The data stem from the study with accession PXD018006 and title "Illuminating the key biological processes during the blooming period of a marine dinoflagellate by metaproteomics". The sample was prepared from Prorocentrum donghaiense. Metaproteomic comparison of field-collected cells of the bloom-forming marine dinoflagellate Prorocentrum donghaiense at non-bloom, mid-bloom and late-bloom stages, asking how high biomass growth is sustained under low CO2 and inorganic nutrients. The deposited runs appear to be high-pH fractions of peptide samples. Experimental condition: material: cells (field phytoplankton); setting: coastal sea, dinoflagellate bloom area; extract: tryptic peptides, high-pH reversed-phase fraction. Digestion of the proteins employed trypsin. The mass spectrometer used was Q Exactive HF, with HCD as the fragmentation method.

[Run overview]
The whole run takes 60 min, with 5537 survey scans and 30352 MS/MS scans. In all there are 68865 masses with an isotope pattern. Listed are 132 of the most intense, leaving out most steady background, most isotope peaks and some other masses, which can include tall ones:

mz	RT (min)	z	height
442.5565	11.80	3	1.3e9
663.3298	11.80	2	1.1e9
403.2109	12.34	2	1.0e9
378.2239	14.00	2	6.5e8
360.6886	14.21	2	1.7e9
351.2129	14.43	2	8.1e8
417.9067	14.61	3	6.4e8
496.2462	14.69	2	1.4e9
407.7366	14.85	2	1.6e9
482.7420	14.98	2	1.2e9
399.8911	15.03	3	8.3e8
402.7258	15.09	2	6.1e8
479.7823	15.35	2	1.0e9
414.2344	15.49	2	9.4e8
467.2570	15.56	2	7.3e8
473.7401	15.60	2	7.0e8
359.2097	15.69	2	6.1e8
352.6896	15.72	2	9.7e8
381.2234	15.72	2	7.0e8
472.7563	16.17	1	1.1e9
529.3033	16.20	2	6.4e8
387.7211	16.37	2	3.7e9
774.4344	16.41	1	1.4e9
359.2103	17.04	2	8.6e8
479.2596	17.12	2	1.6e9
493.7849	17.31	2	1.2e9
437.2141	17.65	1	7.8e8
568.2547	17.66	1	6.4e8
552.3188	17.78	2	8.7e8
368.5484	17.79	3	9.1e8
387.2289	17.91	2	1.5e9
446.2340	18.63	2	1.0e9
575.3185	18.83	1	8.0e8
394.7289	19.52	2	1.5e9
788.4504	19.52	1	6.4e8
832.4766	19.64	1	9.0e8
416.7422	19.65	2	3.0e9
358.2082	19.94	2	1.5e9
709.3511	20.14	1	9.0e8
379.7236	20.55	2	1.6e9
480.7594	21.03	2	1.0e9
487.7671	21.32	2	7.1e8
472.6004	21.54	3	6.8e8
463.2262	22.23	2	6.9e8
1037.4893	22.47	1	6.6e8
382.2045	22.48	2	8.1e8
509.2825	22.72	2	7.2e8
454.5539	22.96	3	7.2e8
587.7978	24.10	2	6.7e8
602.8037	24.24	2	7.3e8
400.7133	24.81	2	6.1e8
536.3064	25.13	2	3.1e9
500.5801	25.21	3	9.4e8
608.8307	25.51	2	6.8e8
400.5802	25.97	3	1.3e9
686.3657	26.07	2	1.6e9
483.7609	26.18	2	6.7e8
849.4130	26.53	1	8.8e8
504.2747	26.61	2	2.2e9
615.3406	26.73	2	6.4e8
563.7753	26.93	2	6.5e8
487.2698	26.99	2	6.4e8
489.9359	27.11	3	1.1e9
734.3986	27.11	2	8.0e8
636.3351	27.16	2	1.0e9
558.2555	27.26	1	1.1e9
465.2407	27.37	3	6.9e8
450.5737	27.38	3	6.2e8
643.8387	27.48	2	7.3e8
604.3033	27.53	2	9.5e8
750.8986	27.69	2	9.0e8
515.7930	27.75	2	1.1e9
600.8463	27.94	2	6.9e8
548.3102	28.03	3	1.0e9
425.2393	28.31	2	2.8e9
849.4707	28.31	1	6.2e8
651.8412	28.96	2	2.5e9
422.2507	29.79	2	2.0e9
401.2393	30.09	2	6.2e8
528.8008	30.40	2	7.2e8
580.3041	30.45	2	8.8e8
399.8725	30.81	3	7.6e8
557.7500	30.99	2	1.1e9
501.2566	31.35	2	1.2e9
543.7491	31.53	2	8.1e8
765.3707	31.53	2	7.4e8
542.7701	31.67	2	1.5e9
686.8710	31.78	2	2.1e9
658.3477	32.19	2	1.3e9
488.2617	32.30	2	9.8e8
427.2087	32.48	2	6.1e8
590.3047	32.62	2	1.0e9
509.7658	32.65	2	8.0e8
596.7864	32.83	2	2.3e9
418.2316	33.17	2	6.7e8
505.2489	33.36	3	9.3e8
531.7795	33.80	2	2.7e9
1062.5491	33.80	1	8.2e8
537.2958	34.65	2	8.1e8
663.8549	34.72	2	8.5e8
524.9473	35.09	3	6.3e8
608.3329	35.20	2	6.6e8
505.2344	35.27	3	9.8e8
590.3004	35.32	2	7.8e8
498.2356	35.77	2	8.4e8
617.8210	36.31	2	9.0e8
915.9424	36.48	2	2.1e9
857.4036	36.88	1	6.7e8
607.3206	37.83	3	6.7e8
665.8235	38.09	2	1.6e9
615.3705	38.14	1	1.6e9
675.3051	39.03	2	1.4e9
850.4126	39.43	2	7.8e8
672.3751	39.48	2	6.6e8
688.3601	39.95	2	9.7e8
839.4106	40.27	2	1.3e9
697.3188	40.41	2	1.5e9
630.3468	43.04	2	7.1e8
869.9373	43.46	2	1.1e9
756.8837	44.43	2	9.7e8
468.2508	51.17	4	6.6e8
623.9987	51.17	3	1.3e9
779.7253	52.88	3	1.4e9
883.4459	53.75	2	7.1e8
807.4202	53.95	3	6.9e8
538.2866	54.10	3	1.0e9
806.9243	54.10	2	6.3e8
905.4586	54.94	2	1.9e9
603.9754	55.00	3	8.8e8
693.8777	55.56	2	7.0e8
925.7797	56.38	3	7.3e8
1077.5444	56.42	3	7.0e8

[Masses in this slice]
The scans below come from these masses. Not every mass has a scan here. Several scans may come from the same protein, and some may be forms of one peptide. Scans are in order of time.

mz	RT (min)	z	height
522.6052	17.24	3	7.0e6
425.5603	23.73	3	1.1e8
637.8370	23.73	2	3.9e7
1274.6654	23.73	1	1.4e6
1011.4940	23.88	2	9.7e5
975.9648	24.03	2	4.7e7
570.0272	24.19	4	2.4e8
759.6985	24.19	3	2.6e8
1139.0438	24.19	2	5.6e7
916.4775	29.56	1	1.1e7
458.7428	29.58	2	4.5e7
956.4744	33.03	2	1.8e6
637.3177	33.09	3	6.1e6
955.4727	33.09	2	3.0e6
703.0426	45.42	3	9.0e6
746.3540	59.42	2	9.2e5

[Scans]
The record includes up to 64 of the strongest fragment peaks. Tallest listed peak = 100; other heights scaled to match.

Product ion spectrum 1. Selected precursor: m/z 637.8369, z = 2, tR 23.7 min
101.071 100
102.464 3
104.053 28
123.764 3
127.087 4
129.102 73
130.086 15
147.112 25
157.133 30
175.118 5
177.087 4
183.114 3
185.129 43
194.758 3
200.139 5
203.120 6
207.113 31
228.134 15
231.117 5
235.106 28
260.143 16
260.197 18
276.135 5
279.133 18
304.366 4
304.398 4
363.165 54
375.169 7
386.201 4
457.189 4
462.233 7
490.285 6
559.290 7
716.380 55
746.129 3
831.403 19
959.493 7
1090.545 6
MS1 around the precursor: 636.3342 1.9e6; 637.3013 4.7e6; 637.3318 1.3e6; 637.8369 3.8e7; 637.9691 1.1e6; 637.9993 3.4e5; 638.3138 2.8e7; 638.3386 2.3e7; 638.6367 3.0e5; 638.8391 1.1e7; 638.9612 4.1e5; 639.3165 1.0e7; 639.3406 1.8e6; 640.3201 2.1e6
Plausible peptides: {"IAMKDPETELK": "99%"}
Source protein: a variant or close relative of Glyceraldehyde-3-phosphate dehydrogenase (GAPDH, T2B2L6, Prorocentrum donghaiense)
Peak assignments: 129.102 -> y1-H2O | 716.380 -> y6 | 185.129 -> b2 | 157.133 -> a2 | 104.053 -> Imm-M | 147.112 -> y1 | 831.403 -> y7 | 260.197 -> y2 | 130.086 -> y1-NH3 | 959.493 -> y8 | 375.169 -> int MKD | 559.290 -> b5 | 1090.545 -> y9 | 490.285 -> y4 | 457.189 -> int PETE

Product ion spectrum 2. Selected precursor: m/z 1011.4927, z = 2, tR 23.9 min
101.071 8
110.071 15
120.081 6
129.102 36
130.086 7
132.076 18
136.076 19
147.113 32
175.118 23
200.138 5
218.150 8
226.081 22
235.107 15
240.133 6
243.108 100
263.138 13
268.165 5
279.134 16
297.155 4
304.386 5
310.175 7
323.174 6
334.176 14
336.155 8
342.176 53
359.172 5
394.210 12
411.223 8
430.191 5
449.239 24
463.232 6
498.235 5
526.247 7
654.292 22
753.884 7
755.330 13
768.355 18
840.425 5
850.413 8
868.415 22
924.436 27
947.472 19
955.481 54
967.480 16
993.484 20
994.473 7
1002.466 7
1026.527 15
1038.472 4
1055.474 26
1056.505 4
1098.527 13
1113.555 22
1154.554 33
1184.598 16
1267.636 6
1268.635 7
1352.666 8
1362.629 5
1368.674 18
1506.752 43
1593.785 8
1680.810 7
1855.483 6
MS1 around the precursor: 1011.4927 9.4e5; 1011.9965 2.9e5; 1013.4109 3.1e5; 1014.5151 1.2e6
Plausible peptides: {"AKDDSHTIVMGVNQDTYK": "90%"}
Source protein: Glyceraldehyde-3-phosphate dehydrogenase (GAPDH, T2B2L6, Prorocentrum donghaiense)
Peak assignments: 342.176 -> int VNQ | 129.102 -> y1-H2O | 1154.554 -> y10 | 147.113 -> y1 | 924.436 -> y8 | 1055.474 -> y9 | 654.292 -> b6 | 868.415 -> b8 | 136.076 -> Imm-Y | 1368.674 -> b13 | 768.355 -> y6 | 967.480 -> b9 | 110.071 -> Imm-H | 1098.527 -> b10 | 755.330 -> b7 | 101.071 -> Imm-Q | 411.223 -> y3 | 850.413 -> b8-H2O | 310.175 -> y2 | 130.086 -> y1-NH3 | 526.247 -> y4 | 1002.466 -> precursor-H2O++ | 1268.635 -> y11 isotope | 1267.636 -> y11 | 430.191 -> b4 | 200.138 -> b2 | 840.425 -> a8 | 297.155 -> b3-H2O | 1038.472 -> y9-NH3

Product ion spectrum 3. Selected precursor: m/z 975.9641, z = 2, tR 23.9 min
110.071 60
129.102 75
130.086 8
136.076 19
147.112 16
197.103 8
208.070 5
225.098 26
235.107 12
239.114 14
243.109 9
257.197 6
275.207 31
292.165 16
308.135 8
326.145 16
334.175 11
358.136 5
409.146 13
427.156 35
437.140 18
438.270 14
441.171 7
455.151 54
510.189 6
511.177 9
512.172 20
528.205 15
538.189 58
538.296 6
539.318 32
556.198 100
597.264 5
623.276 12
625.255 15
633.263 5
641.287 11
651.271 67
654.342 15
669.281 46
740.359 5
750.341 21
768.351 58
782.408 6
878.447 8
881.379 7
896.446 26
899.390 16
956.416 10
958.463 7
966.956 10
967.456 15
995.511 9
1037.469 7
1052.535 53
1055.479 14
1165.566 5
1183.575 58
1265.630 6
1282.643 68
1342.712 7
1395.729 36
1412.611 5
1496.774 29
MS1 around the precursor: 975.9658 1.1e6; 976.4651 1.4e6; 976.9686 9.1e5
Plausible peptides: none found

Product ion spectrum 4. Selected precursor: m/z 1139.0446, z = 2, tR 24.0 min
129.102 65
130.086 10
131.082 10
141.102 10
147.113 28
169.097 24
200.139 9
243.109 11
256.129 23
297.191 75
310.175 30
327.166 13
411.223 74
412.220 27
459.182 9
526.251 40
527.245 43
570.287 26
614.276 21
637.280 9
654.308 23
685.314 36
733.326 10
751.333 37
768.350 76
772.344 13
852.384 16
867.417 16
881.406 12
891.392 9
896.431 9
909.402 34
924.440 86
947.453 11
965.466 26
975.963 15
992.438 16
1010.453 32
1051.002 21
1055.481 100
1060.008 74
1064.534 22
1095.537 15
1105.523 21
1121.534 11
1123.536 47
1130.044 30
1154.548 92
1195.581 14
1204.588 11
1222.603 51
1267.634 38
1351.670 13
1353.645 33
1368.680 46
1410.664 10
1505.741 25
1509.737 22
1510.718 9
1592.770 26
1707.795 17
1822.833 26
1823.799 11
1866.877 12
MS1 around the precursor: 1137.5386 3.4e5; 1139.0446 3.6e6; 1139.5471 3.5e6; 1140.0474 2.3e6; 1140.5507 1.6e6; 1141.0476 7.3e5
Compared with scan 2, the neutral mass is about 255.10 Da heavier. The peaks in common include that scan's y2, y3, y4, y6, y8, y9, y10 and y11. Shifted by that mass: scan 2's b6 to 909.402 (b9 here), b7 to 1010.453 (b10 here), b8 to 1123.536 (b11 here), b9 to 1222.603 (b12 here), b10 to 1353.645 (b13 here).
Plausible peptides: {"SAPAKDDSHTIVMGVNQDTYK": "99%"}
Source protein: Glyceraldehyde-3-phosphate dehydrogenase (GAPDH, T2B2L6, Prorocentrum donghaiense)
Peak assignments: 1055.481 -> y9 | 1154.548 -> y10 | 924.440 -> y8 | 768.350 -> y6 | 297.191 -> int PAK | 411.223 -> y3 | 1060.008 -> y19++ | 129.102 -> y1-H2O | 1222.603 -> b12 | 1123.536 -> b11 | 1368.680 -> y12 | 527.245 -> int PAKDD | 526.251 -> y4 | 1267.634 -> y11 | 685.314 -> b7 | 909.402 -> b9 | 1353.645 -> b13 | 1010.453 -> b10 | 1130.044 -> precursor-H2O++ | 310.175 -> y2 | 147.113 -> y1 | 412.220 -> int PAKD | 1822.833 -> y16 | 1592.770 -> y14 | 570.287 -> b6 | 1505.741 -> y13 | 169.097 -> int AP | 256.129 -> b3 | 654.308 -> y5 | 1509.737 -> b15 | 1105.523 -> b11-H2O | 614.276 -> int PAKDDS | 1051.002 -> y19-H2O++ | 1707.795 -> y15 | 867.417 -> y7 | 992.438 -> b10-H2O | 1095.537 -> a11 | 975.963 -> y17++ | 327.166 -> b4 | 772.344 -> b8 | 1866.877 -> b18 | 881.406 -> a9 | 243.109 -> int NQ | 1204.588 -> b12-H2O | 131.082 -> a2 | 130.086 -> y1-NH3 | 1410.664 -> b14 | 141.102 -> int AP-CO | 891.392 -> b9-H2O | 637.280 -> y5-NH3 | 459.182 -> int NQDT | 200.139 -> int AK

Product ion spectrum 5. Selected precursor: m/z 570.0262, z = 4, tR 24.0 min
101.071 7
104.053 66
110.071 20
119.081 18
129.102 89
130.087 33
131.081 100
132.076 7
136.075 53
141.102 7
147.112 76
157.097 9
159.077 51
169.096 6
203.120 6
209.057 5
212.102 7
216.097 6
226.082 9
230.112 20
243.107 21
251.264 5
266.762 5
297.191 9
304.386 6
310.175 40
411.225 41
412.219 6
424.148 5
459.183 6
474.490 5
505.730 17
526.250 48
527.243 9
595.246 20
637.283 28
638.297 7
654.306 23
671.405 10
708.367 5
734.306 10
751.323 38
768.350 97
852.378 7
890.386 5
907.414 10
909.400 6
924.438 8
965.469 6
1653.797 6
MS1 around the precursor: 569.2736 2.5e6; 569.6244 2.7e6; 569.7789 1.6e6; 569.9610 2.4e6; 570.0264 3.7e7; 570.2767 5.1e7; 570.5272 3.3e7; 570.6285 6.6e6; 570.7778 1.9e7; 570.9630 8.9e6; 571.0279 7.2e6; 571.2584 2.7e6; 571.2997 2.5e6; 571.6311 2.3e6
The same neutral mass as scan 4, in a different charge state and at about the same time. Recurring here: that scan's b9, y1, y2, y3, y4, y5, y6 and y8.
Plausible peptides: {"SAPAKDDSHTIVMGVNQDTYK": "98%"}
Source protein: Glyceraldehyde-3-phosphate dehydrogenase (GAPDH, T2B2L6, Prorocentrum donghaiense)
Peak assignments: 131.081 -> a2 | 768.350 -> y6 | 129.102 -> y1-H2O | 147.112 -> y1 | 104.053 -> Imm-M | 136.075 -> Imm-Y | 159.077 -> b2 | 526.250 -> y4 | 411.225 -> y3 | 310.175 -> y2 | 751.323 -> y6-NH3 | 130.087 -> y1-NH3 | 637.283 -> y5-NH3 | 654.306 -> y5 | 243.107 -> int NQ | 110.071 -> Imm-H | 505.730 -> b10++ | 907.414 -> y8-NH3 | 527.243 -> int PAKDD | 157.097 -> int GV | 297.191 -> int PAK | 924.438 -> y8 | 141.102 -> int AP-CO | 101.071 -> Imm-Q | 169.096 -> int AP | 459.183 -> int NQDT | 909.400 -> b9 | 412.219 -> int PAKD

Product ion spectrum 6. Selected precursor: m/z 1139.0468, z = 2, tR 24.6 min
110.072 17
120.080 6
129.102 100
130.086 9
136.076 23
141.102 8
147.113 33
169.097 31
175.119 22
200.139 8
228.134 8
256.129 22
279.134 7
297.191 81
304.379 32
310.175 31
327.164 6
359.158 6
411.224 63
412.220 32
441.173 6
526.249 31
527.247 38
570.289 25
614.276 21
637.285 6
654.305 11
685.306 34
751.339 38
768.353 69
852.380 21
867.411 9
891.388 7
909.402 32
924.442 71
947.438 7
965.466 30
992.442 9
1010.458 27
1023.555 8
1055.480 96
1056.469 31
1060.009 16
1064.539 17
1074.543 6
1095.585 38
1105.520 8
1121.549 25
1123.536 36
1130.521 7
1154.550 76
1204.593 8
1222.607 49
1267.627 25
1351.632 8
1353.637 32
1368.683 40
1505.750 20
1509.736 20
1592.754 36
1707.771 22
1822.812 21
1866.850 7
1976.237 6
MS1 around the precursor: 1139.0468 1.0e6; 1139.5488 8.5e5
Same neutral mass as scan 5, in a different charge state. Recurring here: scan 5's b9, y1, y2, y3, y4, y5, y6 and y8.
Plausible peptides: {"SAPAKDDSHTIVMGVNQDTYK": "99%"}
Source protein: Glyceraldehyde-3-phosphate dehydrogenase (GAPDH, T2B2L6, Prorocentrum donghaiense)
Peak assignments: 129.102 -> y1-H2O | 1055.480 -> y9 | 297.191 -> int PAK | 1154.550 -> y10 | 924.442 -> y8 | 768.353 -> y6 | 411.224 -> y3 | 1222.607 -> b12 | 1368.683 -> y12 | 527.247 -> int PAKDD | 1123.536 -> b11 | 1592.754 -> y14 | 685.306 -> b7 | 147.113 -> y1 | 412.220 -> int PAKD | 909.402 -> b9 | 1353.637 -> b13 | 526.249 -> y4 | 169.097 -> int AP | 310.175 -> y2 | 1010.458 -> b10 | 570.289 -> b6 | 1267.627 -> y11 | 136.076 -> Imm-Y | 256.129 -> b3 | 1707.771 -> y15 | 1822.812 -> y16 | 614.276 -> int PAKDDS | 1505.750 -> y13 | 1509.736 -> b15 | 110.072 -> Imm-H | 1060.009 -> y19++ | 654.305 -> y5 | 992.442 -> b10-H2O | 130.086 -> y1-NH3 | 867.411 -> y7 | 141.102 -> int AP-CO | 1105.520 -> b11-H2O | 228.134 -> a3 | 1204.593 -> b12-H2O | 200.139 -> int AK | 1351.632 -> y12-NH3 | 891.388 -> b9-H2O | 1130.521 -> precursor-NH3++ | 1866.850 -> b18 | 327.164 -> b4 | 637.285 -> y5-NH3 | 359.158 -> int KDD | 441.173 -> int DSHT

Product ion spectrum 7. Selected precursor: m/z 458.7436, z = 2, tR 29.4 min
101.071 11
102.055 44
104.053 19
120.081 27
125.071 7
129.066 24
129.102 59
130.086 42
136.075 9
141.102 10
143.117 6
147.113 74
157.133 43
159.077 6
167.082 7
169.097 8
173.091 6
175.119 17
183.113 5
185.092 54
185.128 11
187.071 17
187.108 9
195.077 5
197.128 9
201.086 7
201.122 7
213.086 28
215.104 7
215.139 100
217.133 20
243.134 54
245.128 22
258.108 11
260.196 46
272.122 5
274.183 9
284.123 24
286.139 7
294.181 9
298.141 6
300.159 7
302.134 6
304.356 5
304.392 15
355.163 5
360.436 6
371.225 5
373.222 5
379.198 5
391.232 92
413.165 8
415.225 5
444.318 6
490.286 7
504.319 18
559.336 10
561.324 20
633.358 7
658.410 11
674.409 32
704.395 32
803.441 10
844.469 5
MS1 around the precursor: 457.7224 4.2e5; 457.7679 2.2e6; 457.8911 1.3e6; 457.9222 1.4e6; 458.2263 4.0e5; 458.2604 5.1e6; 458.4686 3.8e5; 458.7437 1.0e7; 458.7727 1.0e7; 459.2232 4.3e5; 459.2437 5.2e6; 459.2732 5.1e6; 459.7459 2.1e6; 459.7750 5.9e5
Plausible peptides: {"DPAEIPFK": "95%"}
Source protein: Glyceraldehyde-3-phosphate dehydrogenase (GAPDH, T2B2L6, Prorocentrum donghaiense)
Peak assignments: 391.232 -> y3 | 147.113 -> y1 | 129.102 -> y1-H2O | 185.092 -> a2 | 102.055 -> Imm-E | 130.086 -> y1-NH3 | 704.395 -> y6 | 213.086 -> b2 | 120.081 -> Imm-F | 284.123 -> b3 | 504.319 -> y4 | 294.181 -> y2 | 413.165 -> b4 | 633.358 -> y5 | 298.141 -> int PAE | 195.077 -> b2-H2O | 373.222 -> y3-H2O

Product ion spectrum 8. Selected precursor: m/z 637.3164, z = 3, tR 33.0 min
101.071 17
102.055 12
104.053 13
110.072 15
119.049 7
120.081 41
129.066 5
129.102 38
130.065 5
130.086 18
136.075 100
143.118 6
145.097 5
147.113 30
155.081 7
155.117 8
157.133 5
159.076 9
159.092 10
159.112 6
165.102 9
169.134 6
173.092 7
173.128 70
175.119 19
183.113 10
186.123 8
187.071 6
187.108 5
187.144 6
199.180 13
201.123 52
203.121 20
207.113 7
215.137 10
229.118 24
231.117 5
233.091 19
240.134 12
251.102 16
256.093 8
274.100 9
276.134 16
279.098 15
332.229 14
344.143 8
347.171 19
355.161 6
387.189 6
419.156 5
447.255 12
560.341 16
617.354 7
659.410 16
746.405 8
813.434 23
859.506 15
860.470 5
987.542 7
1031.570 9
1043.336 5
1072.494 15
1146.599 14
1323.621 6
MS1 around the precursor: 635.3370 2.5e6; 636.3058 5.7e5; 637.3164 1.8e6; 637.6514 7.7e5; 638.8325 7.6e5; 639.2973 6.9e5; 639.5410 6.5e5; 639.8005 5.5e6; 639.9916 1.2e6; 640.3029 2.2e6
Plausible peptides: {"YDGTVEVDGDSLVIDGKK": "90%"}
Source protein: a variant or close relative of Glyceraldehyde-3-phosphate dehydrogenase (GAPDH, T2B2L6, Prorocentrum donghaiense)
Peak assignments: 136.075 -> Imm-Y | 129.102 -> y1-H2O | 147.113 -> y1 | 130.086 -> y1-NH3 | 659.410 -> y6 | 251.102 -> a2 | 560.341 -> y5 | 279.098 -> b2 | 1146.599 -> y11 | 332.229 -> y3 | 102.055 -> Imm-E | 447.255 -> y4 | 1031.570 -> y10 | 344.143 -> int EVD | 387.189 -> int GTVE | 419.156 -> b4-H2O

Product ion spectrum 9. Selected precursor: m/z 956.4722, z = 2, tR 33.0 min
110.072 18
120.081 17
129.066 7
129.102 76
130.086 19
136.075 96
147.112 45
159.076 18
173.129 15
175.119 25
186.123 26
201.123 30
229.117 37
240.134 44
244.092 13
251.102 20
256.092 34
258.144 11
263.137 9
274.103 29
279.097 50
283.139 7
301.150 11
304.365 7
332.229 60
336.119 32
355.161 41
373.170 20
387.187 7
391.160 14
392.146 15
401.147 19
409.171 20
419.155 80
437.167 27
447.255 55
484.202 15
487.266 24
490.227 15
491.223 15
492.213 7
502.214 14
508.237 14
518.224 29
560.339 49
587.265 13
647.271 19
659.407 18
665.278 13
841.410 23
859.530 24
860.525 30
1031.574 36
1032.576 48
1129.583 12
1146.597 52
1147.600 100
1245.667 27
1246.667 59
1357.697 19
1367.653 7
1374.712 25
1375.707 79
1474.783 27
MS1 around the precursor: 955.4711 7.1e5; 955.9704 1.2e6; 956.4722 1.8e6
Plausible peptides: {"YDGTVEVDGDSLVIDGKK at M+2": "99%"}
Source protein: a variant or close relative of Glyceraldehyde-3-phosphate dehydrogenase (GAPDH, T2B2L6, Prorocentrum donghaiense)
Peak assignments: 1147.600 -> y11 isotope | 136.075 -> Imm-Y | 419.155 -> b4-H2O | 1375.707 -> y13 isotope | 129.102 -> y1-H2O | 332.229 -> y3 | 1246.667 -> y12 isotope | 447.255 -> y4 | 1146.597 -> y11 | 279.097 -> b2 | 560.339 -> y5 | 1032.576 -> y10 isotope | 147.112 -> y1 | 240.134 -> int GTV-H2O | 229.117 -> int VE | 1031.574 -> y10 | 256.092 -> int DGT-H2O | 336.119 -> b3 | 201.123 -> int TV | 518.224 -> b5-H2O | 274.103 -> int DGT | 1245.667 -> y12 | 437.167 -> b4 | 186.123 -> int GK | 1374.712 -> y13 | 859.530 -> y8 | 373.170 -> int DGTV | 409.171 -> a4 | 251.102 -> a2 | 130.086 -> y1-NH3 | 647.271 -> b6-H2O | 659.407 -> y6 | 159.076 -> int GT | 173.129 -> int TV-CO | 665.278 -> b6 | 301.150 -> int DGK | 258.144 -> int GTV | 387.187 -> int GTVE

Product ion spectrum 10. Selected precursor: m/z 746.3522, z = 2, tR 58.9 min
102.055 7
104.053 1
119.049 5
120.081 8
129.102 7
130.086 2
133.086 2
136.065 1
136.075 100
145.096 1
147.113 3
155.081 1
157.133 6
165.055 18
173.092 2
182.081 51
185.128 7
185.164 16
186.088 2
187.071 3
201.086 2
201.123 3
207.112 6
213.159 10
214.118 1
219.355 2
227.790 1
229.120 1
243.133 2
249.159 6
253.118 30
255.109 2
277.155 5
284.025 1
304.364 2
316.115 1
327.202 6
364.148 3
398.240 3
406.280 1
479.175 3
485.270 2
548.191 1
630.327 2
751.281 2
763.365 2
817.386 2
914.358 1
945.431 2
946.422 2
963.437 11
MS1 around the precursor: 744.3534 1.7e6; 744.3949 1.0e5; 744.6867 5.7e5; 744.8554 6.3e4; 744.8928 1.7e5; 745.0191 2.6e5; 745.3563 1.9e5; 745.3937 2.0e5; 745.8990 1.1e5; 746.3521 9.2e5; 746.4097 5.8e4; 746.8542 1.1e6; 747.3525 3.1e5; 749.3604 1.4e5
Plausible peptides: {"LVNASYDAEYLAY": "99%"}
Source protein: Glyceraldehyde-3-phosphate dehydrogenase (GAPDH, T2B2L6, Prorocentrum donghaiense)
Peak assignments: 136.075 -> Imm-Y | 182.081 -> y1 | 253.118 -> y2 | 185.164 -> a2 | 963.437 -> b9 | 213.159 -> b2 | 102.055 -> Imm-E | 185.128 -> int LA | 157.133 -> int LA-CO | 249.159 -> int YL-CO | 327.202 -> b3 | 277.155 -> int YL | 398.240 -> b4 | 364.148 -> int AEY | 479.175 -> int YDAE | 187.071 -> int DA | 946.422 -> b9-NH3 | 201.086 -> int AE | 173.092 -> int AE-CO | 945.431 -> b9-H2O | 763.365 -> b7 | 186.088 -> int NA | 485.270 -> b5 | 630.327 -> b6-H2O | 316.115 -> int DAE | 214.118 -> int VN

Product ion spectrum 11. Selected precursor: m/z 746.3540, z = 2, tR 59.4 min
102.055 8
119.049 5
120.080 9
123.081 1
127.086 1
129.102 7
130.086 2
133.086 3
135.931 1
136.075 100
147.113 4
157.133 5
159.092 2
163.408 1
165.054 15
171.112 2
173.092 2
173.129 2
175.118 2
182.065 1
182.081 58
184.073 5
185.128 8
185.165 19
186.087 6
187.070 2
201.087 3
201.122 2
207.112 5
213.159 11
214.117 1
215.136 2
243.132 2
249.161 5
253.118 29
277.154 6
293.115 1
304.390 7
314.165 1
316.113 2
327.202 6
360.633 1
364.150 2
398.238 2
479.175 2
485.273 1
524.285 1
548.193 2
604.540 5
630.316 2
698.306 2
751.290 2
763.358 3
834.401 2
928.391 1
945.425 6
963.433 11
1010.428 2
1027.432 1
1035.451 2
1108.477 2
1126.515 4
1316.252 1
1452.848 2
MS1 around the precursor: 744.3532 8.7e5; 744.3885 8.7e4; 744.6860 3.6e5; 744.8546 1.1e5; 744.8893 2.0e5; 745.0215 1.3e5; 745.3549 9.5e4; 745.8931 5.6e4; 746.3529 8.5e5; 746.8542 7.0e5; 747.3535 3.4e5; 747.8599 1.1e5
The same precursor as scan 10. Recurring here: that scan's b2, b3, b4, b5, b7, b9, y1 and y2.
Plausible peptides: {"LVNASYDAEYLAY": "99%"}
Source protein: Glyceraldehyde-3-phosphate dehydrogenase (GAPDH, T2B2L6, Prorocentrum donghaiense)
Peak assignments: 136.075 -> Imm-Y | 182.081 -> y1 | 253.118 -> y2 | 185.165 -> a2 | 963.433 -> b9 | 213.159 -> b2 | 102.055 -> Imm-E | 185.128 -> int LA | 945.425 -> b9-H2O | 186.087 -> int NA | 327.202 -> b3 | 277.154 -> int YL | 157.133 -> int LA-CO | 249.161 -> int YL-CO | 1126.515 -> b10 | 201.087 -> int AE | 763.358 -> b7 | 479.175 -> int YDAE | 187.070 -> int DA | 398.238 -> b4 | 834.401 -> b8 | 630.316 -> b6-H2O | 364.150 -> int AEY | 1108.477 -> b10-H2O | 316.113 -> int DAE | 173.092 -> int AE-CO | 293.115 -> int EY | 214.117 -> int VN | 485.273 -> b5

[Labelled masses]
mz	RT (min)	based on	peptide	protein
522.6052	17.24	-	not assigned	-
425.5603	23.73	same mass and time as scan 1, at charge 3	IAMKDPETELK	a variant or close relative of GAPDH
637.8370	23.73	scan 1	IAMKDPETELK	a variant or close relative of GAPDH
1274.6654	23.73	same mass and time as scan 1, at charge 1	IAMKDPETELK	a variant or close relative of GAPDH
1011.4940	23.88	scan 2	AKDDSHTIVMGVNQDTYK	GAPDH
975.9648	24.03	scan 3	not assigned	-
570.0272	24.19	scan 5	SAPAKDDSHTIVMGVNQDTYK	GAPDH
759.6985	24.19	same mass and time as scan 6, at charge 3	SAPAKDDSHTIVMGVNQDTYK	GAPDH
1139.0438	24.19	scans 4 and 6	SAPAKDDSHTIVMGVNQDTYK	GAPDH
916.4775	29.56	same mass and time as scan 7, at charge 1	DPAEIPFK	GAPDH
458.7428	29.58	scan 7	DPAEIPFK	GAPDH
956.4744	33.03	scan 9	YDGTVEVDGDSLVIDGKK at M+2	a variant or close relative of GAPDH
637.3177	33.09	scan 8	YDGTVEVDGDSLVIDGKK	a variant or close relative of GAPDH
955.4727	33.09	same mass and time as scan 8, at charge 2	YDGTVEVDGDSLVIDGKK	a variant or close relative of GAPDH
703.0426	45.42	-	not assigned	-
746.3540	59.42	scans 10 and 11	LVNASYDAEYLAY	GAPDH

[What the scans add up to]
- Scans 1, 2, 4, 5, 6, 7, 8, 9, 10 and 11: 6 peptides of Glyceraldehyde-3-phosphate dehydrogenase (GAPDH, T2B2L6, Prorocentrum donghaiense) or of its close relatives.